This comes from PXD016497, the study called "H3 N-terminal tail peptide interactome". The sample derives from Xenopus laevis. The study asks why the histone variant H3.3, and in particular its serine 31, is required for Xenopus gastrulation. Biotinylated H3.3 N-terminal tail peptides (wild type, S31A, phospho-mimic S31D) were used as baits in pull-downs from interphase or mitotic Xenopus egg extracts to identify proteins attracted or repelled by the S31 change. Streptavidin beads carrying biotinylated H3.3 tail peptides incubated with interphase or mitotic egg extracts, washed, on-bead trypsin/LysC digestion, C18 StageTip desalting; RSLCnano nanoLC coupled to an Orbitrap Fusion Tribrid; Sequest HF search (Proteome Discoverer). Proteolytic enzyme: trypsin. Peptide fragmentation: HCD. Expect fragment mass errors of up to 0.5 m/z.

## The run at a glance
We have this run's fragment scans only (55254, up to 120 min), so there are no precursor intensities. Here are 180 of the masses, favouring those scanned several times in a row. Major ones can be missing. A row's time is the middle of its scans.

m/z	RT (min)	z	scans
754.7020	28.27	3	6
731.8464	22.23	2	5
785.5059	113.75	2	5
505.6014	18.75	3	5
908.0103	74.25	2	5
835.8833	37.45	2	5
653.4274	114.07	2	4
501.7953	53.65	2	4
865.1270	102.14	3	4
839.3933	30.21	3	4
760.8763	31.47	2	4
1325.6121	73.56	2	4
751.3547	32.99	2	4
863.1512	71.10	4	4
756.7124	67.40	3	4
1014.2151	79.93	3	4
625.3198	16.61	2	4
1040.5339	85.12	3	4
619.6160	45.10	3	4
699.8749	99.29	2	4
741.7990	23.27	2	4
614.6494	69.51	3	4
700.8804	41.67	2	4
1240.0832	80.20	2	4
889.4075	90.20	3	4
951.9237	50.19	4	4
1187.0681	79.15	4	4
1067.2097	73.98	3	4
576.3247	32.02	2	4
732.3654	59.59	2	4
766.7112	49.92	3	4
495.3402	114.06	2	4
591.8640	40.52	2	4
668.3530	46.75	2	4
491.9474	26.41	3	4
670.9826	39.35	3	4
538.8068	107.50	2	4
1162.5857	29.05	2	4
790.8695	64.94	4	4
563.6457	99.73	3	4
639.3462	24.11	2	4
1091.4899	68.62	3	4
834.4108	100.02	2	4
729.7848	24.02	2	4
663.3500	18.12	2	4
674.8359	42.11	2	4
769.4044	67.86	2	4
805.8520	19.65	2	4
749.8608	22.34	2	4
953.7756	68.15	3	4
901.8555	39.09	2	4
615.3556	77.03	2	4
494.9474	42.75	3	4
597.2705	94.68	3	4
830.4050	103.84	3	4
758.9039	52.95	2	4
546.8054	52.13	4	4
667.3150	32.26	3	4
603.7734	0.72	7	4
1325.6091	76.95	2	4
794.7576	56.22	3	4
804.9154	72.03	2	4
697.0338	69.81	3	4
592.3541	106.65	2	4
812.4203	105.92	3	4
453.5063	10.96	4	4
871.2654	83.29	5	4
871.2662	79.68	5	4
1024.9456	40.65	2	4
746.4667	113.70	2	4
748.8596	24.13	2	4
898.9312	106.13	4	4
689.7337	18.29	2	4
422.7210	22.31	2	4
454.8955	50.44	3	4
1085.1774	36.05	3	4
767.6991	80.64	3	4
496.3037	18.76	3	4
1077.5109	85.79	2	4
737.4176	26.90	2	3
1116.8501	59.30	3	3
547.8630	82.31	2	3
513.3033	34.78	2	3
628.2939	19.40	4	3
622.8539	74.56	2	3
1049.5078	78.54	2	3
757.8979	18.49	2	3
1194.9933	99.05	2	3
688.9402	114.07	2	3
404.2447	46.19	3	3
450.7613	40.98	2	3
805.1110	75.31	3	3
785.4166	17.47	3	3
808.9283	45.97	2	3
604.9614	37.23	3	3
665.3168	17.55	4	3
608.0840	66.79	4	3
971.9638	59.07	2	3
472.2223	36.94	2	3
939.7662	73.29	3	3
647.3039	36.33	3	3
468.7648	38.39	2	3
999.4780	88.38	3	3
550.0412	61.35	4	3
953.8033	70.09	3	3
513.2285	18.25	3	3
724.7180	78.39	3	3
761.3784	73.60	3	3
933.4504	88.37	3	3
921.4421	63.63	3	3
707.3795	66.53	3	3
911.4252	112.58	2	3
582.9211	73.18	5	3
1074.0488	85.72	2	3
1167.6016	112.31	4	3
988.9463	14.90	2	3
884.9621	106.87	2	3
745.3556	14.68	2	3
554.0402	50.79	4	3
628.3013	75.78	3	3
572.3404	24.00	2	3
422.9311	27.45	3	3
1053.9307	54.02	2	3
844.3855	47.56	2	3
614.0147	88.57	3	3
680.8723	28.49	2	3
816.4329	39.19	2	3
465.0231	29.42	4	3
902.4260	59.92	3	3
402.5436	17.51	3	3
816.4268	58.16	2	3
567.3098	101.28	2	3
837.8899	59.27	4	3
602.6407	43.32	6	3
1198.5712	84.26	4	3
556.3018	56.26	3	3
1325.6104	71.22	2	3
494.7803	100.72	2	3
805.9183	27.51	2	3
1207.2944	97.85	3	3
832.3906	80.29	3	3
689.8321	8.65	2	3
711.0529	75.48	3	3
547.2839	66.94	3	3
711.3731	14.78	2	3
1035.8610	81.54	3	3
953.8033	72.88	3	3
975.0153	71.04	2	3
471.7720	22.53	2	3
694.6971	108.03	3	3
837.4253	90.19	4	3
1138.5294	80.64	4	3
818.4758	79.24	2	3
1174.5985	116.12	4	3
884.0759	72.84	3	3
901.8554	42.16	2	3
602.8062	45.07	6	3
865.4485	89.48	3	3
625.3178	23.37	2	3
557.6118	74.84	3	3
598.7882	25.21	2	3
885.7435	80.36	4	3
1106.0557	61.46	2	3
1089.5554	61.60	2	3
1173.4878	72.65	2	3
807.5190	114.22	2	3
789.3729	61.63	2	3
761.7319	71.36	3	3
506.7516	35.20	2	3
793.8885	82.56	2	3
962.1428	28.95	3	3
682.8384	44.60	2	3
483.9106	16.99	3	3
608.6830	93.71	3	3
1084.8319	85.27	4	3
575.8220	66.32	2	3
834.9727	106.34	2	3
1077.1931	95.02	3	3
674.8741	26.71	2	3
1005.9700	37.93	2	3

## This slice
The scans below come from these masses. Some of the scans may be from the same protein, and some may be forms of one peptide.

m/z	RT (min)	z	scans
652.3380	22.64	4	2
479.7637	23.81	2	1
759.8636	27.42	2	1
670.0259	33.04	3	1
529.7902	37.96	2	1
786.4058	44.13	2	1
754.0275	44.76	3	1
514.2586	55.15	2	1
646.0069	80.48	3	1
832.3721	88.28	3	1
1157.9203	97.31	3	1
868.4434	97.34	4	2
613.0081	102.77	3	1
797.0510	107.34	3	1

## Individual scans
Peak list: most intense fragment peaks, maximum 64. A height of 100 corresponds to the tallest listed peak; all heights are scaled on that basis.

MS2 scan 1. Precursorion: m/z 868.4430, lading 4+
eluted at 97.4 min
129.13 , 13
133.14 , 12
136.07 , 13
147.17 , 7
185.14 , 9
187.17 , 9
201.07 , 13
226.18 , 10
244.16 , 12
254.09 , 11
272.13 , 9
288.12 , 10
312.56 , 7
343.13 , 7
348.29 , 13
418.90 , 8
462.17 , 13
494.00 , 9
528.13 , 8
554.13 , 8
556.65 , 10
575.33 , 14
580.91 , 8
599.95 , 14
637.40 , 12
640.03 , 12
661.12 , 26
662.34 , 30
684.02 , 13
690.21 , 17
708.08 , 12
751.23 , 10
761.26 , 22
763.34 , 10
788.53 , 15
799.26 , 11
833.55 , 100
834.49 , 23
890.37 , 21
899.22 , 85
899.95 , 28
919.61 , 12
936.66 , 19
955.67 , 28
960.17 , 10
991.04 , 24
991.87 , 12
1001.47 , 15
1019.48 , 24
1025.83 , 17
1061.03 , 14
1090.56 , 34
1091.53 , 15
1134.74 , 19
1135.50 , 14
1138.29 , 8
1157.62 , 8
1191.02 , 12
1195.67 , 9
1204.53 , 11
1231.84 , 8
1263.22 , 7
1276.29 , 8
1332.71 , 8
Likeliest peptide: TIGAKPVAHIDQFTADMLASAELAEEVSLNGSGK, probability 0.99
Annotation:
129.13 , 13 = y1-18
133.14 , 12 = n/a
136.07 , 13 = n/a
147.17 , 7 = y1
185.14 , 9 = n/a
187.17 , 9 = a2
201.07 , 13 = n/a
226.18 , 10 = n/a
244.16 , 12 = a3
254.09 , 11 = b3-18
272.13 , 9 = b3
288.12 , 10 = y6^2
312.56 , 7 = n/a
343.13 , 7 = b4
348.29 , 13 = y4
418.90 , 8 = n/a
462.17 , 13 = y5
494.00 , 9 = n/a
528.13 , 8 = n/a
554.13 , 8 = n/a
556.65 , 10 = n/a
575.33 , 14 = y6
580.91 , 8 = n/a
599.95 , 14 = b17^3
637.40 , 12 = n/a
640.03 , 12 = n/a
661.12 , 26 = n/a
662.34 , 30 = y7
684.02 , 13 = n/a
690.21 , 17 = b20^3 or b13^2
708.08 , 12 = n/a
751.23 , 10 = n/a
761.26 , 22 = y8
763.34 , 10 = n/a
788.53 , 15 = n/a
799.26 , 11 = n/a
833.55 , 100 = b16^2
834.49 , 23 = n/a
890.37 , 21 = y9
899.22 , 85 = b17^2
899.95 , 28 = n/a
919.61 , 12 = n/a
936.66 , 19 = n/a
955.67 , 28 = b18^2
960.17 , 10 = n/a
991.04 , 24 = b19^2
991.87 , 12 = n/a
1001.47 , 15 = y10-18
1019.48 , 24 = y10
1025.83 , 17 = n/a
1061.03 , 14 = b21-18^2 or b31^3
1090.56 , 34 = y11
1091.53 , 15 = y11 isotope
1134.74 , 19 = b22^2
1135.50 , 14 = n/a
1138.29 , 8 = n/a
1157.62 , 8 = n/a
1191.02 , 12 = b23^2
1195.67 , 9 = n/a
1204.53 , 11 = n/a
1231.84 , 8 = n/a
1263.22 , 7 = n/a
1276.29 , 8 = n/a
1332.71 , 8 = y13

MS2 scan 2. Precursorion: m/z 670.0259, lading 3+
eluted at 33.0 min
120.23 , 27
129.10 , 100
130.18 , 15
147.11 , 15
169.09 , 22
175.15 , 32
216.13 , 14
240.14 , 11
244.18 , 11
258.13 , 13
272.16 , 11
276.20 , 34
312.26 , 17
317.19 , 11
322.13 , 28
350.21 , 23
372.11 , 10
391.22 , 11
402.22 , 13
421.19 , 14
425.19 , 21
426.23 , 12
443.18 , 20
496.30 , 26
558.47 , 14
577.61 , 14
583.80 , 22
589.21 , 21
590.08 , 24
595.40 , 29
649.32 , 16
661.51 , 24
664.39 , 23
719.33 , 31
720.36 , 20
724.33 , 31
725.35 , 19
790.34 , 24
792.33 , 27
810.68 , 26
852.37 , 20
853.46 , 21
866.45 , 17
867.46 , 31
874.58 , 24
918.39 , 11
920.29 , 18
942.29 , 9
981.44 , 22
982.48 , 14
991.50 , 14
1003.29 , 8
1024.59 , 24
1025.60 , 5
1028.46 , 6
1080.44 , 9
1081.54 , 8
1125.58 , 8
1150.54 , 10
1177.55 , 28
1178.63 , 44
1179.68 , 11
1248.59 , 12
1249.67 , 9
Likeliest peptide: [Acetyl]-AFKDAGKAPVEQEVAIHR, probability 0.99
Annotation:
120.23 , 27 = n/a
129.10 , 100 = n/a
130.18 , 15 = n/a
147.11 , 15 = n/a
169.09 , 22 = n/a
175.15 , 32 = y1
216.13 , 14 = n/a
240.14 , 11 = n/a
244.18 , 11 = n/a
258.13 , 13 = n/a
272.16 , 11 = n/a
276.20 , 34 = n/a
312.26 , 17 = y2
317.19 , 11 = n/a
322.13 , 28 = n/a
350.21 , 23 = n/a
372.11 , 10 = b3-17
391.22 , 11 = n/a
402.22 , 13 = n/a
421.19 , 14 = n/a
425.19 , 21 = y3
426.23 , 12 = n/a
443.18 , 20 = n/a
496.30 , 26 = y4
558.47 , 14 = n/a
577.61 , 14 = n/a
583.80 , 22 = n/a
589.21 , 21 = y10^2
590.08 , 24 = n/a
595.40 , 29 = y5
649.32 , 16 = n/a
661.51 , 24 = n/a
664.39 , 23 = n/a
719.33 , 31 = n/a
720.36 , 20 = n/a
724.33 , 31 = y6
725.35 , 19 = y6 isotope
790.34 , 24 = n/a
792.33 , 27 = b15^2
810.68 , 26 = y15^2
852.37 , 20 = y7
853.46 , 21 = n/a
866.45 , 17 = n/a
867.46 , 31 = n/a
874.58 , 24 = y16^2
918.39 , 11 = n/a
920.29 , 18 = n/a
942.29 , 9 = n/a
981.44 , 22 = y8
982.48 , 14 = y8 isotope
991.50 , 14 = n/a
1003.29 , 8 = n/a
1024.59 , 24 = n/a
1025.60 , 5 = n/a
1028.46 , 6 = n/a
1080.44 , 9 = y9
1081.54 , 8 = y9 isotope
1125.58 , 8 = n/a
1150.54 , 10 = n/a
1177.55 , 28 = y10
1178.63 , 44 = n/a
1179.68 , 11 = n/a
1248.59 , 12 = y11
1249.67 , 9 = y11 isotope

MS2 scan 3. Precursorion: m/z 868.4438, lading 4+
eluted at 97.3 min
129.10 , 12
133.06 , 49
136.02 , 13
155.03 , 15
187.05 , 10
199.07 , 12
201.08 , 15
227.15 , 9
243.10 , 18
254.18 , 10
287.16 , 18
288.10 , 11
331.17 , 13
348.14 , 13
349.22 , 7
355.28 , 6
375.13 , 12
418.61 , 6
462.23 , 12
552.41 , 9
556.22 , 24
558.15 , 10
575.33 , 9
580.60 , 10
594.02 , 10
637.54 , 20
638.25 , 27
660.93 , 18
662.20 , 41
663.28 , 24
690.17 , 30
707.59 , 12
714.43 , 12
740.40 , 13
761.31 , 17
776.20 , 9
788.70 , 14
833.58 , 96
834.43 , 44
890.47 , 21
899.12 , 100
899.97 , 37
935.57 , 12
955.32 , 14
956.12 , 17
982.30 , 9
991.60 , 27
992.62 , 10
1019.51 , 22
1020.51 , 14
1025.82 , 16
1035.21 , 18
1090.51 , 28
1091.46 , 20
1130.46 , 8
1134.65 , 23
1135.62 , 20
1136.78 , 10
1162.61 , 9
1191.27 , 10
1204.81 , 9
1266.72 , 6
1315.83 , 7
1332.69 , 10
Same precursor as scan 1 and at about the same time. Shared peaks include that scan's y5, y6, y7, y8, y9, y10, y11 and y13.
Likeliest peptide: TIGAKPVAHIDQFTADMLASAELAEEVSLNGSGK, probability 0.99
Annotation:
129.10 , 12 = y1-18
133.06 , 49 = n/a
136.02 , 13 = n/a
155.03 , 15 = n/a
187.05 , 10 = y2-17 or a2
199.07 , 12 = n/a
201.08 , 15 = n/a
227.15 , 9 = n/a
243.10 , 18 = n/a
254.18 , 10 = b3-18
287.16 , 18 = n/a
288.10 , 11 = n/a
331.17 , 13 = y4-17
348.14 , 13 = y4
349.22 , 7 = n/a
355.28 , 6 = n/a
375.13 , 12 = n/a
418.61 , 6 = n/a
462.23 , 12 = y5
552.41 , 9 = b11^2
556.22 , 24 = n/a
558.15 , 10 = n/a
575.33 , 9 = y6
580.60 , 10 = n/a
594.02 , 10 = n/a
637.54 , 20 = n/a
638.25 , 27 = n/a
660.93 , 18 = n/a
662.20 , 41 = y7
663.28 , 24 = n/a
690.17 , 30 = b20^3 or b13^2
707.59 , 12 = n/a
714.43 , 12 = n/a
740.40 , 13 = b14^2
761.31 , 17 = y8
776.20 , 9 = n/a
788.70 , 14 = n/a
833.58 , 96 = b16^2
834.43 , 44 = n/a
890.47 , 21 = y9
899.12 , 100 = b17^2
899.97 , 37 = n/a
935.57 , 12 = y27^3
955.32 , 14 = n/a
956.12 , 17 = n/a
982.30 , 9 = n/a
991.60 , 27 = n/a
992.62 , 10 = n/a
1019.51 , 22 = y10
1020.51 , 14 = y10 isotope
1025.82 , 16 = n/a
1035.21 , 18 = n/a
1090.51 , 28 = y11
1091.46 , 20 = y11 isotope
1130.46 , 8 = n/a
1134.65 , 23 = b22^2
1135.62 , 20 = n/a
1136.78 , 10 = n/a
1162.61 , 9 = n/a
1191.27 , 10 = b23^2
1204.81 , 9 = n/a
1266.72 , 6 = n/a
1315.83 , 7 = n/a
1332.69 , 10 = y13

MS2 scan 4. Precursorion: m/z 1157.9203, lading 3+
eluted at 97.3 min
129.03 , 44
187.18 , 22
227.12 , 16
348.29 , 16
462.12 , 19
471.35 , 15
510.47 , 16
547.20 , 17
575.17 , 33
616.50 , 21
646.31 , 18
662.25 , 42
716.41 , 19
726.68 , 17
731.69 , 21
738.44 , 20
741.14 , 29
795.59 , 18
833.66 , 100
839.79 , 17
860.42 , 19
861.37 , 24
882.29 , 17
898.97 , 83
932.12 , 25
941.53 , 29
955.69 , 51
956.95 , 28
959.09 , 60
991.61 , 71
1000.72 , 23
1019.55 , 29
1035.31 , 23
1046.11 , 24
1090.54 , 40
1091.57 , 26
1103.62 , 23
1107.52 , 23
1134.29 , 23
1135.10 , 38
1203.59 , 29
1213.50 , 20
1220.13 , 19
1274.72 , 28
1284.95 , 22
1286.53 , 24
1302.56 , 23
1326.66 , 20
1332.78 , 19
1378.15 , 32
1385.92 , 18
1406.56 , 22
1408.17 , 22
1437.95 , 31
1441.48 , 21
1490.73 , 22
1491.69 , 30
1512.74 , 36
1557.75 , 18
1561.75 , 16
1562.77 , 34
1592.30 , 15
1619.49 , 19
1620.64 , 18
Likeliest peptide: TIGAKPVAHIDQFTADMLASAELAEEVSLNGSGK with an M+1 precursor, probability 0.80; TIGAKPVAHIDQ[Deamidated]FTADMLASAELAEEVSLNGSGK, probability 0.10
Deamidation and a 13C precursor both add about 1 Da.
Annotation (first sequence):
129.03 , 44 = y1-18
187.18 , 22 = a2 or y2-17
227.12 , 16 = n/a
348.29 , 16 = y4
462.12 , 19 = y5
471.35 , 15 = b5
510.47 , 16 = y10^2
547.20 , 17 = n/a
575.17 , 33 = y6
616.50 , 21 = b12^2
646.31 , 18 = n/a
662.25 , 42 = y7
716.41 , 19 = n/a
726.68 , 17 = n/a
731.69 , 21 = n/a
738.44 , 20 = b8
741.14 , 29 = n/a
795.59 , 18 = n/a
833.66 , 100 = b16^2
839.79 , 17 = n/a
860.42 , 19 = n/a
861.37 , 24 = b25^3
882.29 , 17 = n/a
898.97 , 83 = b17^2
932.12 , 25 = n/a
941.53 , 29 = n/a
955.69 , 51 = b18^2
956.95 , 28 = n/a
959.09 , 60 = n/a
991.61 , 71 = n/a
1000.72 , 23 = n/a
1019.55 , 29 = y10
1035.31 , 23 = n/a
1046.11 , 24 = n/a
1090.54 , 40 = y11
1091.57 , 26 = y11 isotope
1103.62 , 23 = b11
1107.52 , 23 = n/a
1134.29 , 23 = n/a
1135.10 , 38 = n/a
1203.59 , 29 = y12
1213.50 , 20 = b12-18
1220.13 , 19 = n/a
1274.72 , 28 = n/a
1284.95 , 22 = n/a
1286.53 , 24 = n/a
1302.56 , 23 = n/a
1326.66 , 20 = n/a
1332.78 , 19 = y13
1378.15 , 32 = n/a
1385.92 , 18 = n/a
1406.56 , 22 = n/a
1408.17 , 22 = n/a
1437.95 , 31 = n/a
1441.48 , 21 = n/a
1490.73 , 22 = y15
1491.69 , 30 = y29-18^2
1512.74 , 36 = n/a
1557.75 , 18 = n/a
1561.75 , 16 = y16
1562.77 , 34 = b30^2
1592.30 , 15 = n/a
1619.49 , 19 = n/a
1620.64 , 18 = n/a

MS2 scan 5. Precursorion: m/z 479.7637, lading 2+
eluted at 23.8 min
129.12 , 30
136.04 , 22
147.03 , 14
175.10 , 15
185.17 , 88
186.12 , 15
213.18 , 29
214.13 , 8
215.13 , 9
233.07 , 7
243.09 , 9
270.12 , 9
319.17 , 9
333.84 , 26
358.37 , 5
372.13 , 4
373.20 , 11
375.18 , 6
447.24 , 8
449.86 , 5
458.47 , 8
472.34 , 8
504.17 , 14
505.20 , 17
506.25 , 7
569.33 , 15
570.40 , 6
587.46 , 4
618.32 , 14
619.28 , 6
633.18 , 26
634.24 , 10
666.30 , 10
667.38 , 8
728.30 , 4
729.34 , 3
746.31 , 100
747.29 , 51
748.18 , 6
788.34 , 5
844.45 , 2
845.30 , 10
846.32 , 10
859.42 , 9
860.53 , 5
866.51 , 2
Likeliest peptide: LVIEEAER, probability 0.98
Annotation:
129.12 , 30 = n/a
136.04 , 22 = n/a
147.03 , 14 = n/a
175.10 , 15 = y1
185.17 , 88 = a2
186.12 , 15 = n/a
213.18 , 29 = b2
214.13 , 8 = n/a
215.13 , 9 = n/a
233.07 , 7 = n/a
243.09 , 9 = n/a
270.12 , 9 = n/a
319.17 , 9 = n/a
333.84 , 26 = n/a
358.37 , 5 = n/a
372.13 , 4 = n/a
373.20 , 11 = n/a
375.18 , 6 = y3
447.24 , 8 = n/a
449.86 , 5 = n/a
458.47 , 8 = n/a
472.34 , 8 = n/a
504.17 , 14 = y4
505.20 , 17 = n/a
506.25 , 7 = n/a
569.33 , 15 = n/a
570.40 , 6 = n/a
587.46 , 4 = n/a
618.32 , 14 = n/a
619.28 , 6 = n/a
633.18 , 26 = y5
634.24 , 10 = y5 isotope
666.30 , 10 = n/a
667.38 , 8 = n/a
728.30 , 4 = y6-18
729.34 , 3 = n/a
746.31 , 100 = y6
747.29 , 51 = y6 isotope
748.18 , 6 = n/a
788.34 , 5 = n/a
844.45 , 2 = n/a
845.30 , 10 = y7
846.32 , 10 = n/a
859.42 , 9 = n/a
860.53 , 5 = n/a
866.51 , 2 = n/a

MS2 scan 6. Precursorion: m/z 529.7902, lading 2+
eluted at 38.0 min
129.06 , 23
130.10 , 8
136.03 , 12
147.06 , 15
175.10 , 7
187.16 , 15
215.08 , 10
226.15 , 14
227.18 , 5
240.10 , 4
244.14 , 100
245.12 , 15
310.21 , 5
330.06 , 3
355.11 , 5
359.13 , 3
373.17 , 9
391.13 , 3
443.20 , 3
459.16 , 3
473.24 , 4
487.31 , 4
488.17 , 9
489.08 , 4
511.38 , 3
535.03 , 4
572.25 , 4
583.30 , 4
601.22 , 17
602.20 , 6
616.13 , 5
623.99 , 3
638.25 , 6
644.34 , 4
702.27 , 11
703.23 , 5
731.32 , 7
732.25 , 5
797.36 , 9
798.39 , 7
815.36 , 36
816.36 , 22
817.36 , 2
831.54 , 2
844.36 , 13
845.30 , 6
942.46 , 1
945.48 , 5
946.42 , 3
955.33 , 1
Likeliest peptide: LTLDEKDPK, probability 0.99
Annotation:
129.06 , 23 = y1-18
130.10 , 8 = n/a
136.03 , 12 = n/a
147.06 , 15 = y1
175.10 , 7 = n/a
187.16 , 15 = a2
215.08 , 10 = b2
226.15 , 14 = y2-18
227.18 , 5 = n/a
240.10 , 4 = n/a
244.14 , 100 = y2
245.12 , 15 = n/a
310.21 , 5 = b3-18
330.06 , 3 = n/a
355.11 , 5 = n/a
359.13 , 3 = y3
373.17 , 9 = n/a
391.13 , 3 = n/a
443.20 , 3 = b4
459.16 , 3 = n/a
473.24 , 4 = y8^2
487.31 , 4 = y4
488.17 , 9 = n/a
489.08 , 4 = n/a
511.38 , 3 = n/a
535.03 , 4 = n/a
572.25 , 4 = b5
583.30 , 4 = n/a
601.22 , 17 = n/a
602.20 , 6 = n/a
616.13 , 5 = n/a
623.99 , 3 = n/a
638.25 , 6 = n/a
644.34 , 4 = n/a
702.27 , 11 = n/a
703.23 , 5 = n/a
731.32 , 7 = y6
732.25 , 5 = n/a
797.36 , 9 = b7-18
798.39 , 7 = n/a
815.36 , 36 = b7
816.36 , 22 = b7 isotope
817.36 , 2 = n/a
831.54 , 2 = n/a
844.36 , 13 = y7
845.30 , 6 = y7 isotope
942.46 , 1 = n/a
945.48 , 5 = y8
946.42 , 3 = y8 isotope
955.33 , 1 = n/a

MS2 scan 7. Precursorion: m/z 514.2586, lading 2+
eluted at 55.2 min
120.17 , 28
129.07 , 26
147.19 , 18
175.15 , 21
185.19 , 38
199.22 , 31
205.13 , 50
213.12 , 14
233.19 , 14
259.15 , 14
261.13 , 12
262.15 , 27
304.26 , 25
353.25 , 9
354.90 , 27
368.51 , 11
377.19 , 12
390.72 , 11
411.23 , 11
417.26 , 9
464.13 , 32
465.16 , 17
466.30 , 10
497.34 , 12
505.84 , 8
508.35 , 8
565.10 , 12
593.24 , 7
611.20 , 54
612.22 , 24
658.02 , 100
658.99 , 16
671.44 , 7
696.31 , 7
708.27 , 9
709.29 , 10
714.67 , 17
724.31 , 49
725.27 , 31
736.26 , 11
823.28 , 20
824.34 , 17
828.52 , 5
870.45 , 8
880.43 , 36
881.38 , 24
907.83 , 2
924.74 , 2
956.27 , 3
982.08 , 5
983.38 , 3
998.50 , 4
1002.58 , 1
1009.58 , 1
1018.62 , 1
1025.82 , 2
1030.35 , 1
Likeliest peptide: FGVLFSDDK, probability 0.99
Annotation:
120.17 , 28 = n/a
129.07 , 26 = y1-18
147.19 , 18 = y1
175.15 , 21 = n/a
185.19 , 38 = n/a
199.22 , 31 = n/a
205.13 , 50 = b2
213.12 , 14 = n/a
233.19 , 14 = n/a
259.15 , 14 = n/a
261.13 , 12 = n/a
262.15 , 27 = y2
304.26 , 25 = b3
353.25 , 9 = n/a
354.90 , 27 = n/a
368.51 , 11 = n/a
377.19 , 12 = y3
390.72 , 11 = n/a
411.23 , 11 = n/a
417.26 , 9 = b4
464.13 , 32 = y4
465.16 , 17 = n/a
466.30 , 10 = n/a
497.34 , 12 = n/a
505.84 , 8 = n/a
508.35 , 8 = n/a
565.10 , 12 = n/a
593.24 , 7 = y5-18
611.20 , 54 = y5
612.22 , 24 = y5 isotope
658.02 , 100 = n/a
658.99 , 16 = n/a
671.44 , 7 = n/a
696.31 , 7 = n/a
708.27 , 9 = n/a
709.29 , 10 = n/a
714.67 , 17 = n/a
724.31 , 49 = y6
725.27 , 31 = n/a
736.26 , 11 = n/a
823.28 , 20 = y7
824.34 , 17 = n/a
828.52 , 5 = n/a
870.45 , 8 = n/a
880.43 , 36 = y8
881.38 , 24 = n/a
907.83 , 2 = n/a
924.74 , 2 = n/a
956.27 , 3 = n/a
982.08 , 5 = n/a
983.38 , 3 = n/a
998.50 , 4 = n/a
1002.58 , 1 = n/a
1009.58 , 1 = n/a
1018.62 , 1 = n/a
1025.82 , 2 = n/a
1030.35 , 1 = n/a

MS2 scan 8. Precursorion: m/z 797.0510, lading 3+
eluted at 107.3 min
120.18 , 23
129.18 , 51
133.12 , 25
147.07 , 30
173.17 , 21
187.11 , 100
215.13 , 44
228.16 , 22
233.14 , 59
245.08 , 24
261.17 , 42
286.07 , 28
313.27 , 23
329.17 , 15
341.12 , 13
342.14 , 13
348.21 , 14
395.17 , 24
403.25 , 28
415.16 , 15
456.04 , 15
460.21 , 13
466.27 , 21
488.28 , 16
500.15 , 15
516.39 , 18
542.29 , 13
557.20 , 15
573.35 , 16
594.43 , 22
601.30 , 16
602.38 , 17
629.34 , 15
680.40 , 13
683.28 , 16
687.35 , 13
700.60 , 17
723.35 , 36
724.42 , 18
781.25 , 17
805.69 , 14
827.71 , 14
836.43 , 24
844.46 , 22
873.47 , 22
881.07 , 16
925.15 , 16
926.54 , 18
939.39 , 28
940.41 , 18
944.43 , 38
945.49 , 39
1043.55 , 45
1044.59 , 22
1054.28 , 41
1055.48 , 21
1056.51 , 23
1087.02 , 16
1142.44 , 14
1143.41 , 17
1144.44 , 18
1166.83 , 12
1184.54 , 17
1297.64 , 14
Likeliest peptide: LFIGGLNFETNEDCLEQAFTK, probability 0.99
Annotation:
120.18 , 23 = immonium F
129.18 , 51 = y1-18
133.12 , 25 = n/a
147.07 , 30 = y1
173.17 , 21 = n/a
187.11 , 100 = n/a
215.13 , 44 = n/a
228.16 , 22 = n/a
233.14 , 59 = a2
245.08 , 24 = n/a
261.17 , 42 = b2
286.07 , 28 = n/a
313.27 , 23 = n/a
329.17 , 15 = n/a
341.12 , 13 = n/a
342.14 , 13 = n/a
348.21 , 14 = n/a
395.17 , 24 = y3
403.25 , 28 = a4
415.16 , 15 = n/a
456.04 , 15 = n/a
460.21 , 13 = a5
466.27 , 21 = y4
488.28 , 16 = b5
500.15 , 15 = n/a
516.39 , 18 = n/a
542.29 , 13 = n/a
557.20 , 15 = n/a
573.35 , 16 = a6
594.43 , 22 = y5
601.30 , 16 = b6
602.38 , 17 = n/a
629.34 , 15 = n/a
680.40 , 13 = n/a
683.28 , 16 = n/a
687.35 , 13 = a7
700.60 , 17 = n/a
723.35 , 36 = y6
724.42 , 18 = y6 isotope
781.25 , 17 = n/a
805.69 , 14 = n/a
827.71 , 14 = n/a
836.43 , 24 = y7
844.46 , 22 = b8-18
873.47 , 22 = n/a
881.07 , 16 = n/a
925.15 , 16 = n/a
926.54 , 18 = n/a
939.39 , 28 = y8
940.41 , 18 = y8 isotope
944.43 , 38 = n/a
945.49 , 39 = n/a
1043.55 , 45 = n/a
1044.59 , 22 = n/a
1054.28 , 41 = y9
1055.48 , 21 = n/a
1056.51 , 23 = n/a
1087.02 , 16 = n/a
1142.44 , 14 = n/a
1143.41 , 17 = n/a
1144.44 , 18 = n/a
1166.83 , 12 = n/a
1184.54 , 17 = n/a
1297.64 , 14 = y11

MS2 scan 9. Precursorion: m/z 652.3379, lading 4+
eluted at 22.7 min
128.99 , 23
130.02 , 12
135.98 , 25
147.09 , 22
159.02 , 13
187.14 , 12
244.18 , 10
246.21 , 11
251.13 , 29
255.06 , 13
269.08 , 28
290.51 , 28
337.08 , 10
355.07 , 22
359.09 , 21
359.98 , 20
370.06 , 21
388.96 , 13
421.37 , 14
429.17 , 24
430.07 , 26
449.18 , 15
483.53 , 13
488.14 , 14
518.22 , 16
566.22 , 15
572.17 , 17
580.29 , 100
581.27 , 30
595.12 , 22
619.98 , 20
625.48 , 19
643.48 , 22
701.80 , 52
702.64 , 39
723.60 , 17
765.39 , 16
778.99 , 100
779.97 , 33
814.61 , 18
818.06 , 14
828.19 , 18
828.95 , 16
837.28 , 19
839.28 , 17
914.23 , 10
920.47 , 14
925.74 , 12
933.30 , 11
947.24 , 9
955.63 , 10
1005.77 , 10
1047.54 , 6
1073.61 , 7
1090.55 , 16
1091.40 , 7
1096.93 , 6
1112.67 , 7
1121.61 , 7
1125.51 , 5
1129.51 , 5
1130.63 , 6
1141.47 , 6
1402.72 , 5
Likeliest peptide: LHSVHQHYQSAGGPGVNGTVPLTHI, probability 0.99
Annotation:
128.99 , 23 = n/a
130.02 , 12 = n/a
135.98 , 25 = immonium Y
147.09 , 22 = n/a
159.02 , 13 = n/a
187.14 , 12 = n/a
244.18 , 10 = n/a
246.21 , 11 = n/a
251.13 , 29 = b2
255.06 , 13 = n/a
269.08 , 28 = y2
290.51 , 28 = y5^2
337.08 , 10 = n/a
355.07 , 22 = n/a
359.09 , 21 = n/a
359.98 , 20 = n/a
370.06 , 21 = y3
388.96 , 13 = n/a
421.37 , 14 = n/a
429.17 , 24 = n/a
430.07 , 26 = n/a
449.18 , 15 = n/a
483.53 , 13 = n/a
488.14 , 14 = n/a
518.22 , 16 = n/a
566.22 , 15 = n/a
572.17 , 17 = n/a
580.29 , 100 = y5
581.27 , 30 = y5 isotope
595.12 , 22 = n/a
619.98 , 20 = n/a
625.48 , 19 = n/a
643.48 , 22 = b19^3
701.80 , 52 = b13^2
702.64 , 39 = n/a
723.60 , 17 = n/a
765.39 , 16 = n/a
778.99 , 100 = b15^2
779.97 , 33 = n/a
814.61 , 18 = n/a
818.06 , 14 = n/a
828.19 , 18 = b16^2
828.95 , 16 = n/a
837.28 , 19 = y8
839.28 , 17 = b7
914.23 , 10 = b18^2
920.47 , 14 = n/a
925.74 , 12 = n/a
933.30 , 11 = n/a
947.24 , 9 = n/a
955.63 , 10 = b19-18^2
1005.77 , 10 = n/a
1047.54 , 6 = n/a
1073.61 , 7 = n/a
1090.55 , 16 = y11-17
1091.40 , 7 = y11-17 isotope
1096.93 , 6 = n/a
1112.67 , 7 = n/a
1121.61 , 7 = n/a
1125.51 , 5 = n/a
1129.51 , 5 = n/a
1130.63 , 6 = b9
1141.47 , 6 = n/a
1402.72 , 5 = b13

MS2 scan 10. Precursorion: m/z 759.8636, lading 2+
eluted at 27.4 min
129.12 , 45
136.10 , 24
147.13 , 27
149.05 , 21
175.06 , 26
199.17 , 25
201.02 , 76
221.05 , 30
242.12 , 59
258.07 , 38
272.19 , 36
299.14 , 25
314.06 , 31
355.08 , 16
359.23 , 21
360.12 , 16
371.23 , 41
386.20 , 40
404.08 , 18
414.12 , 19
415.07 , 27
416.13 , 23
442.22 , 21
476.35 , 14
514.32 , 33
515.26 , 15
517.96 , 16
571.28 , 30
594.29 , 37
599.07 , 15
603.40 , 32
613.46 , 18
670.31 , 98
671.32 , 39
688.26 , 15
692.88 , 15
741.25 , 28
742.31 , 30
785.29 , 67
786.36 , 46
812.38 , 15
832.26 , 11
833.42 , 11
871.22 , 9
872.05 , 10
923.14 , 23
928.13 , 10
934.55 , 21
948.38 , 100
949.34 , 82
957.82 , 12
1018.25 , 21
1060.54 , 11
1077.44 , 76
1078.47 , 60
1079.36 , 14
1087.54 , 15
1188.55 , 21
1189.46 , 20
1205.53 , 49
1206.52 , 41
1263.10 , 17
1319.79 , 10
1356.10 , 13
Likeliest peptide: AELQEYDGVQNPR, probability 0.99
Annotation:
129.12 , 45 = n/a
136.10 , 24 = immonium Y
147.13 , 27 = n/a
149.05 , 21 = n/a
175.06 , 26 = y1
199.17 , 25 = n/a
201.02 , 76 = b2
221.05 , 30 = n/a
242.12 , 59 = n/a
258.07 , 38 = n/a
272.19 , 36 = y2
299.14 , 25 = n/a
314.06 , 31 = b3
355.08 , 16 = n/a
359.23 , 21 = n/a
360.12 , 16 = n/a
371.23 , 41 = n/a
386.20 , 40 = y3
404.08 , 18 = n/a
414.12 , 19 = a4
415.07 , 27 = n/a
416.13 , 23 = n/a
442.22 , 21 = b4
476.35 , 14 = n/a
514.32 , 33 = y4
515.26 , 15 = n/a
517.96 , 16 = n/a
571.28 , 30 = b5
594.29 , 37 = n/a
599.07 , 15 = n/a
603.40 , 32 = y10^2
613.46 , 18 = n/a
670.31 , 98 = y6
671.32 , 39 = y6 isotope
688.26 , 15 = n/a
692.88 , 15 = n/a
741.25 , 28 = n/a
742.31 , 30 = n/a
785.29 , 67 = y7
786.36 , 46 = n/a
812.38 , 15 = n/a
832.26 , 11 = b7-17
833.42 , 11 = n/a
871.22 , 9 = n/a
872.05 , 10 = n/a
923.14 , 23 = n/a
928.13 , 10 = n/a
934.55 , 21 = n/a
948.38 , 100 = y8
949.34 , 82 = n/a
957.82 , 12 = n/a
1018.25 , 21 = n/a
1060.54 , 11 = n/a
1077.44 , 76 = y9
1078.47 , 60 = y9 isotope
1079.36 , 14 = n/a
1087.54 , 15 = n/a
1188.55 , 21 = y10-17
1189.46 , 20 = n/a
1205.53 , 49 = y10
1206.52 , 41 = y10 isotope
1263.10 , 17 = n/a
1319.79 , 10 = n/a
1356.10 , 13 = n/a

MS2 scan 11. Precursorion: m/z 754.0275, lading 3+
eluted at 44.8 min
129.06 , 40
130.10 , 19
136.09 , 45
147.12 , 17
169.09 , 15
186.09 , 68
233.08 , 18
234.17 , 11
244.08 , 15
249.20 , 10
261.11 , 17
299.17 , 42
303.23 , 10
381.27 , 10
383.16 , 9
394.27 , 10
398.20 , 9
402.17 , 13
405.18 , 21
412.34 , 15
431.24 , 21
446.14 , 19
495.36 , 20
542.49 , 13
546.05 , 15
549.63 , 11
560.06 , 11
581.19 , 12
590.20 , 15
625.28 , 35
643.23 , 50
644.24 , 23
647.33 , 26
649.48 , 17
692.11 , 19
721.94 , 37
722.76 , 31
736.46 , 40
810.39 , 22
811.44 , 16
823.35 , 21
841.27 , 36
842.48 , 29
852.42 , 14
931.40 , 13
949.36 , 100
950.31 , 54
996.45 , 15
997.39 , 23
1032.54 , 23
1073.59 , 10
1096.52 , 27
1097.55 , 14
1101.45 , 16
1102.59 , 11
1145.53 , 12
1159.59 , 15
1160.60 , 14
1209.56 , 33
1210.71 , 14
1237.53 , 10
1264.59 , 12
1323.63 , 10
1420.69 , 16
Likeliest peptide: REEIDPTPYYWYTDQRK, probability 0.99
Annotation:
129.06 , 40 = a1 or y1-18
130.10 , 19 = n/a
136.09 , 45 = immonium Y
147.12 , 17 = y1
169.09 , 15 = n/a
186.09 , 68 = n/a
233.08 , 18 = n/a
234.17 , 11 = n/a
244.08 , 15 = n/a
249.20 , 10 = n/a
261.11 , 17 = n/a
299.17 , 42 = n/a
303.23 , 10 = y2
381.27 , 10 = n/a
383.16 , 9 = n/a
394.27 , 10 = n/a
398.20 , 9 = b3-17
402.17 , 13 = n/a
405.18 , 21 = n/a
412.34 , 15 = n/a
431.24 , 21 = y3
446.14 , 19 = n/a
495.36 , 20 = n/a
542.49 , 13 = n/a
546.05 , 15 = n/a
549.63 , 11 = n/a
560.06 , 11 = n/a
581.19 , 12 = n/a
590.20 , 15 = n/a
625.28 , 35 = b5-18
643.23 , 50 = b5
644.24 , 23 = b5 isotope
647.33 , 26 = y5
649.48 , 17 = n/a
692.11 , 19 = n/a
721.94 , 37 = n/a
722.76 , 31 = n/a
736.46 , 40 = n/a
810.39 , 22 = y6
811.44 , 16 = n/a
823.35 , 21 = b7-18
841.27 , 36 = b7
842.48 , 29 = n/a
852.42 , 14 = n/a
931.40 , 13 = n/a
949.36 , 100 = n/a
950.31 , 54 = n/a
996.45 , 15 = y7
997.39 , 23 = n/a
1032.54 , 23 = n/a
1073.59 , 10 = n/a
1096.52 , 27 = n/a
1097.55 , 14 = n/a
1101.45 , 16 = b9
1102.59 , 11 = b9 isotope
1145.53 , 12 = n/a
1159.59 , 15 = y8
1160.60 , 14 = n/a
1209.56 , 33 = n/a
1210.71 , 14 = n/a
1237.53 , 10 = n/a
1264.59 , 12 = b10
1323.63 , 10 = n/a
1420.69 , 16 = n/a

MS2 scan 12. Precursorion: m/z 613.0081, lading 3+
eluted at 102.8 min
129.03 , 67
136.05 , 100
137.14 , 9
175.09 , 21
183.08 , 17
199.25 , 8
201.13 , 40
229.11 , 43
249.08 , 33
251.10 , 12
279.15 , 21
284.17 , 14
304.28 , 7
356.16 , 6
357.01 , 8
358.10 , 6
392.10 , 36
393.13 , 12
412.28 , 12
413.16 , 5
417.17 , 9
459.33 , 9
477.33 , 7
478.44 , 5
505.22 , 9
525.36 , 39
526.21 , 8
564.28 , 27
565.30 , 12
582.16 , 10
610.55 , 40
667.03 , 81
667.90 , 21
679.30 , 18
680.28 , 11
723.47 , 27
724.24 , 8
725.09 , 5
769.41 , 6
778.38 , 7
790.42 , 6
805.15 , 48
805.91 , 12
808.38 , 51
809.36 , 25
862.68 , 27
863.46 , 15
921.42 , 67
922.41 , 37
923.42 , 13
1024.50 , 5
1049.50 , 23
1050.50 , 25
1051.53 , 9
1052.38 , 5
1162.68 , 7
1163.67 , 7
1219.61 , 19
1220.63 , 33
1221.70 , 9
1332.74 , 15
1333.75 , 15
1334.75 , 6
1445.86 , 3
Likeliest peptide: LDYILGLKIEDFLER, probability 0.99
Annotation:
129.03 , 67 = n/a
136.05 , 100 = immonium Y
137.14 , 9 = n/a
175.09 , 21 = y1
183.08 , 17 = n/a
199.25 , 8 = n/a
201.13 , 40 = a2
229.11 , 43 = b2
249.08 , 33 = n/a
251.10 , 12 = n/a
279.15 , 21 = n/a
284.17 , 14 = n/a
304.28 , 7 = y2
356.16 , 6 = n/a
357.01 , 8 = n/a
358.10 , 6 = n/a
392.10 , 36 = b3
393.13 , 12 = b3 isotope
412.28 , 12 = n/a
413.16 , 5 = n/a
417.17 , 9 = y3
459.33 , 9 = n/a
477.33 , 7 = n/a
478.44 , 5 = n/a
505.22 , 9 = b4
525.36 , 39 = y8^2
526.21 , 8 = n/a
564.28 , 27 = y4
565.30 , 12 = y4 isotope
582.16 , 10 = y9^2
610.55 , 40 = y10^2
667.03 , 81 = y11^2
667.90 , 21 = n/a
679.30 , 18 = y5
680.28 , 11 = n/a
723.47 , 27 = y12^2
724.24 , 8 = n/a
725.09 , 5 = n/a
769.41 , 6 = n/a
778.38 , 7 = n/a
790.42 , 6 = y6-18
805.15 , 48 = y13^2
805.91 , 12 = n/a
808.38 , 51 = y6
809.36 , 25 = y6 isotope
862.68 , 27 = y14^2
863.46 , 15 = n/a
921.42 , 67 = y7
922.41 , 37 = y7 isotope
923.42 , 13 = n/a
1024.50 , 5 = n/a
1049.50 , 23 = y8
1050.50 , 25 = n/a
1051.53 , 9 = n/a
1052.38 , 5 = n/a
1162.68 , 7 = y9
1163.67 , 7 = n/a
1219.61 , 19 = y10
1220.63 , 33 = n/a
1221.70 , 9 = n/a
1332.74 , 15 = y11
1333.75 , 15 = y11 isotope
1334.75 , 6 = n/a
1445.86 , 3 = y12

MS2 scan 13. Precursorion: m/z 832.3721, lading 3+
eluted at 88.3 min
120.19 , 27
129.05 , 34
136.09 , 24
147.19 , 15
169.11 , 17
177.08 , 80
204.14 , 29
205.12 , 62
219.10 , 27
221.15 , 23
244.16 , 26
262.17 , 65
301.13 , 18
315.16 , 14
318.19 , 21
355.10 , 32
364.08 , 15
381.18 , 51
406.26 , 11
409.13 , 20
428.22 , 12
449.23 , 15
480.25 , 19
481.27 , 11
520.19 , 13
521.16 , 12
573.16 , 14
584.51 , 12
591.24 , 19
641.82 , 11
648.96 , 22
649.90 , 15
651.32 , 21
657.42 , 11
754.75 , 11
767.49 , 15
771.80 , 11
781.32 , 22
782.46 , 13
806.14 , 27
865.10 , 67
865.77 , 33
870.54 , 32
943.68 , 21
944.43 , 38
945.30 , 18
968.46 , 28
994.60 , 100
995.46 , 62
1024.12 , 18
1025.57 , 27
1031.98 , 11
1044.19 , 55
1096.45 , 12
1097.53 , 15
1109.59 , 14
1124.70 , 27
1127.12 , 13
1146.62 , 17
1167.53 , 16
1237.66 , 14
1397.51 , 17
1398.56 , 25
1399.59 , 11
Likeliest peptide: GFGFVTFENVDDAKDAMMAMNGK, probability 0.99
Annotation:
120.19 , 27 = immonium F
129.05 , 34 = y1-18
136.09 , 24 = n/a
147.19 , 15 = y1
169.11 , 17 = n/a
177.08 , 80 = a2
204.14 , 29 = y2
205.12 , 62 = b2
219.10 , 27 = n/a
221.15 , 23 = n/a
244.16 , 26 = b3-18
262.17 , 65 = b3
301.13 , 18 = y3-17
315.16 , 14 = n/a
318.19 , 21 = y3
355.10 , 32 = n/a
364.08 , 15 = n/a
381.18 , 51 = a4
406.26 , 11 = n/a
409.13 , 20 = b4
428.22 , 12 = n/a
449.23 , 15 = y4
480.25 , 19 = a5
481.27 , 11 = n/a
520.19 , 13 = y5
521.16 , 12 = n/a
573.16 , 14 = n/a
584.51 , 12 = y11^2
591.24 , 19 = b6-18
641.82 , 11 = y12^2
648.96 , 22 = n/a
649.90 , 15 = n/a
651.32 , 21 = y6
657.42 , 11 = n/a
754.75 , 11 = n/a
767.49 , 15 = n/a
771.80 , 11 = n/a
781.32 , 22 = n/a
782.46 , 13 = n/a
806.14 , 27 = y15^2
865.10 , 67 = n/a
865.77 , 33 = n/a
870.54 , 32 = y16^2
943.68 , 21 = n/a
944.43 , 38 = n/a
945.30 , 18 = n/a
968.46 , 28 = y9
994.60 , 100 = y18^2
995.46 , 62 = n/a
1024.12 , 18 = b19^2
1025.57 , 27 = n/a
1031.98 , 11 = n/a
1044.19 , 55 = y19^2
1096.45 , 12 = y10
1097.53 , 15 = n/a
1109.59 , 14 = n/a
1124.70 , 27 = n/a
1127.12 , 13 = n/a
1146.62 , 17 = n/a
1167.53 , 16 = y11
1237.66 , 14 = n/a
1397.51 , 17 = y13
1398.56 , 25 = n/a
1399.59 , 11 = n/a

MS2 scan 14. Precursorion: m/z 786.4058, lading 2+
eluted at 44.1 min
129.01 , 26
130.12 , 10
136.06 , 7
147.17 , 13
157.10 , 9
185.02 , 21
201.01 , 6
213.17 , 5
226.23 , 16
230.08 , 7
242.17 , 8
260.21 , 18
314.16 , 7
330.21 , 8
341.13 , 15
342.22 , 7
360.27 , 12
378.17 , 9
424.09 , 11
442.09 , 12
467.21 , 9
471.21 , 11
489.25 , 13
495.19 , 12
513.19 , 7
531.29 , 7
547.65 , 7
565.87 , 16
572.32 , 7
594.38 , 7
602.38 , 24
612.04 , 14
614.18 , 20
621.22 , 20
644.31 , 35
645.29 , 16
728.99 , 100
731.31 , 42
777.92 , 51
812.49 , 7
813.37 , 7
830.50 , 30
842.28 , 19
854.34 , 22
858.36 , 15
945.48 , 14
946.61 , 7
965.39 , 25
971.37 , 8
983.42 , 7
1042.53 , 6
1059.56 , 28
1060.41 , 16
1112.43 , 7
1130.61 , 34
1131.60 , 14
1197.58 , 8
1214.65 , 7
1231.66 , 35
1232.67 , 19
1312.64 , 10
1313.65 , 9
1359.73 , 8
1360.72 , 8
Likeliest peptide: DPQTANSVDLRDIK, probability 0.99
Annotation:
129.01 , 26 = y1-18
130.12 , 10 = n/a
136.06 , 7 = n/a
147.17 , 13 = y1
157.10 , 9 = n/a
185.02 , 21 = a2
201.01 , 6 = n/a
213.17 , 5 = b2
226.23 , 16 = n/a
230.08 , 7 = n/a
242.17 , 8 = y2-18
260.21 , 18 = y2
314.16 , 7 = n/a
330.21 , 8 = n/a
341.13 , 15 = b3
342.22 , 7 = n/a
360.27 , 12 = n/a
378.17 , 9 = n/a
424.09 , 11 = b4-18
442.09 , 12 = b4
467.21 , 9 = n/a
471.21 , 11 = n/a
489.25 , 13 = n/a
495.19 , 12 = b5-18
513.19 , 7 = b5
531.29 , 7 = y4
547.65 , 7 = n/a
565.87 , 16 = y10^2
572.32 , 7 = n/a
594.38 , 7 = n/a
602.38 , 24 = n/a
612.04 , 14 = n/a
614.18 , 20 = n/a
621.22 , 20 = n/a
644.31 , 35 = y5
645.29 , 16 = y5 isotope
728.99 , 100 = y13^2
731.31 , 42 = n/a
777.92 , 51 = n/a
812.49 , 7 = n/a
813.37 , 7 = b8
830.50 , 30 = n/a
842.28 , 19 = n/a
854.34 , 22 = n/a
858.36 , 15 = y7
945.48 , 14 = y8
946.61 , 7 = y8 isotope
965.39 , 25 = n/a
971.37 , 8 = n/a
983.42 , 7 = n/a
1042.53 , 6 = y9-17
1059.56 , 28 = y9
1060.41 , 16 = y9 isotope
1112.43 , 7 = n/a
1130.61 , 34 = y10
1131.60 , 14 = y10 isotope
1197.58 , 8 = b11
1214.65 , 7 = y11-17
1231.66 , 35 = y11
1232.67 , 19 = y11 isotope
1312.64 , 10 = b12
1313.65 , 9 = b12 isotope
1359.73 , 8 = y12
1360.72 , 8 = y12 isotope

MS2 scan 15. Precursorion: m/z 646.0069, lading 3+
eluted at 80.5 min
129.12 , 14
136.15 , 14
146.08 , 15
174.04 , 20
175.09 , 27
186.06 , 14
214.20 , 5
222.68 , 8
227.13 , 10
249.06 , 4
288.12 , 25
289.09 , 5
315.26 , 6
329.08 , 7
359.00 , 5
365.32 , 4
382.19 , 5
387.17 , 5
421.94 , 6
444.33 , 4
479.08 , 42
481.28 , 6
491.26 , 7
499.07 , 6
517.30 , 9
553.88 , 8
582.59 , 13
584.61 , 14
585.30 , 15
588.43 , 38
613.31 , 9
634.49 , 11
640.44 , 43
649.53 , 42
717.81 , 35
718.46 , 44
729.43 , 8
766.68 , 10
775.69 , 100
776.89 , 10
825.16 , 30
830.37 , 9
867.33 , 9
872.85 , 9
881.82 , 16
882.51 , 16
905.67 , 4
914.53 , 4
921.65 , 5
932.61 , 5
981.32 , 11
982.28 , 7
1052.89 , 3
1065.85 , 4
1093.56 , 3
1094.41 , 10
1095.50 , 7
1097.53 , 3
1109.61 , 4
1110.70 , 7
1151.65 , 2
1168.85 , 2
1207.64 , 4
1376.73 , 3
Likeliest peptide: [Acetyl]-MNVDHEVNLLVGEIRR, probability 0.99
Annotation:
129.12 , 14 = n/a
136.15 , 14 = n/a
146.08 , 15 = a1
174.04 , 20 = b1
175.09 , 27 = y1
186.06 , 14 = n/a
214.20 , 5 = n/a
222.68 , 8 = y3^2
227.13 , 10 = n/a
249.06 , 4 = n/a
288.12 , 25 = b2
289.09 , 5 = n/a
315.26 , 6 = n/a
329.08 , 7 = n/a
359.00 , 5 = n/a
365.32 , 4 = y6^2
382.19 , 5 = n/a
387.17 , 5 = b3
421.94 , 6 = y7^2
444.33 , 4 = y3
479.08 , 42 = y12^3
481.28 , 6 = n/a
491.26 , 7 = b8^2
499.07 , 6 = n/a
517.30 , 9 = y13^3
553.88 , 8 = n/a
582.59 , 13 = n/a
584.61 , 14 = n/a
585.30 , 15 = y10^2
588.43 , 38 = y15^3
613.31 , 9 = y5-17
634.49 , 11 = n/a
640.44 , 43 = n/a
649.53 , 42 = y11^2
717.81 , 35 = y12^2
718.46 , 44 = n/a
729.43 , 8 = y6
766.68 , 10 = n/a
775.69 , 100 = y13^2
776.89 , 10 = n/a
825.16 , 30 = y14^2
830.37 , 9 = n/a
867.33 , 9 = b7
872.85 , 9 = n/a
881.82 , 16 = y15^2 or b15^2
882.51 , 16 = n/a
905.67 , 4 = n/a
914.53 , 4 = n/a
921.65 , 5 = n/a
932.61 , 5 = n/a
981.32 , 11 = b8
982.28 , 7 = b8 isotope
1052.89 , 3 = n/a
1065.85 , 4 = n/a
1093.56 , 3 = n/a
1094.41 , 10 = b9
1095.50 , 7 = b9 isotope
1097.53 , 3 = n/a
1109.61 , 4 = n/a
1110.70 , 7 = n/a
1151.65 , 2 = y10-17
1168.85 , 2 = n/a
1207.64 , 4 = b10
1376.73 , 3 = n/a

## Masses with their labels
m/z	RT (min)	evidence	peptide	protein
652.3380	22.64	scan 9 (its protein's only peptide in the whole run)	LHSVHQHYQSAGGPGVNGTVPLTHI	sox3-b (rests on one peptide)
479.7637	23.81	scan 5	LVIEEAER	cct4.L
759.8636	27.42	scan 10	AELQEYDGVQNPR	pgrmc1.L
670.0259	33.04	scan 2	[Acetyl]-AFKDAGKAPVEQEVAIHR	a variant or close relative of rps20
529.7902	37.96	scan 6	LTLDEKDPK	rps9
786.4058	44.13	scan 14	DPQTANSVDLRDIK	cct4.L
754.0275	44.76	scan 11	REEIDPTPYYWYTDQRK	nars1.L
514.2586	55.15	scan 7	FGVLFSDDK	abracl
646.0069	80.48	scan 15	[Acetyl]-MNVDHEVNLLVGEIRR	abracl
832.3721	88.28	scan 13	GFGFVTFENVDDAKDAMMAMNGK	cirbp-a
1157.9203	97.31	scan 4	TIGAKPVAHIDQFTADMLASAELAEEVSLNGSGK with an M+1 precursor (uncertain)	cct4.L
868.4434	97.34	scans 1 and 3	TIGAKPVAHIDQFTADMLASAELAEEVSLNGSGK	cct4.L
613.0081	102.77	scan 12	LDYILGLKIEDFLER	rps9
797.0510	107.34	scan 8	LFIGGLNFETNEDCLEQAFTK	cirbp-a

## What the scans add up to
- Scans 1, 3, 4, 5 and 14: 3 peptides of T-complex protein 1 subunit delta (cct4.L, Q6GN66). These scans cover residues 196-209, 339-372 and 396-403 of its 539 residues.
- Scans 6 and 12: 2 peptides of Small ribosomal subunit protein uS4 (rps9, Q7ZYU4). These scans cover residues 61-69 and 94-108 of its 194 residues.
- Scans 7 and 15: 2 peptides of Costars family protein ABRACL (abracl, Q498C5). These scans cover residues 1-16 and 30-38 of its 81 residues.
- Scans 8 and 13: 2 peptides of Cold-inducible RNA-binding protein A (cirbp-a, O93235). These scans cover residues 7-27 and 47-69 of its 166 residues.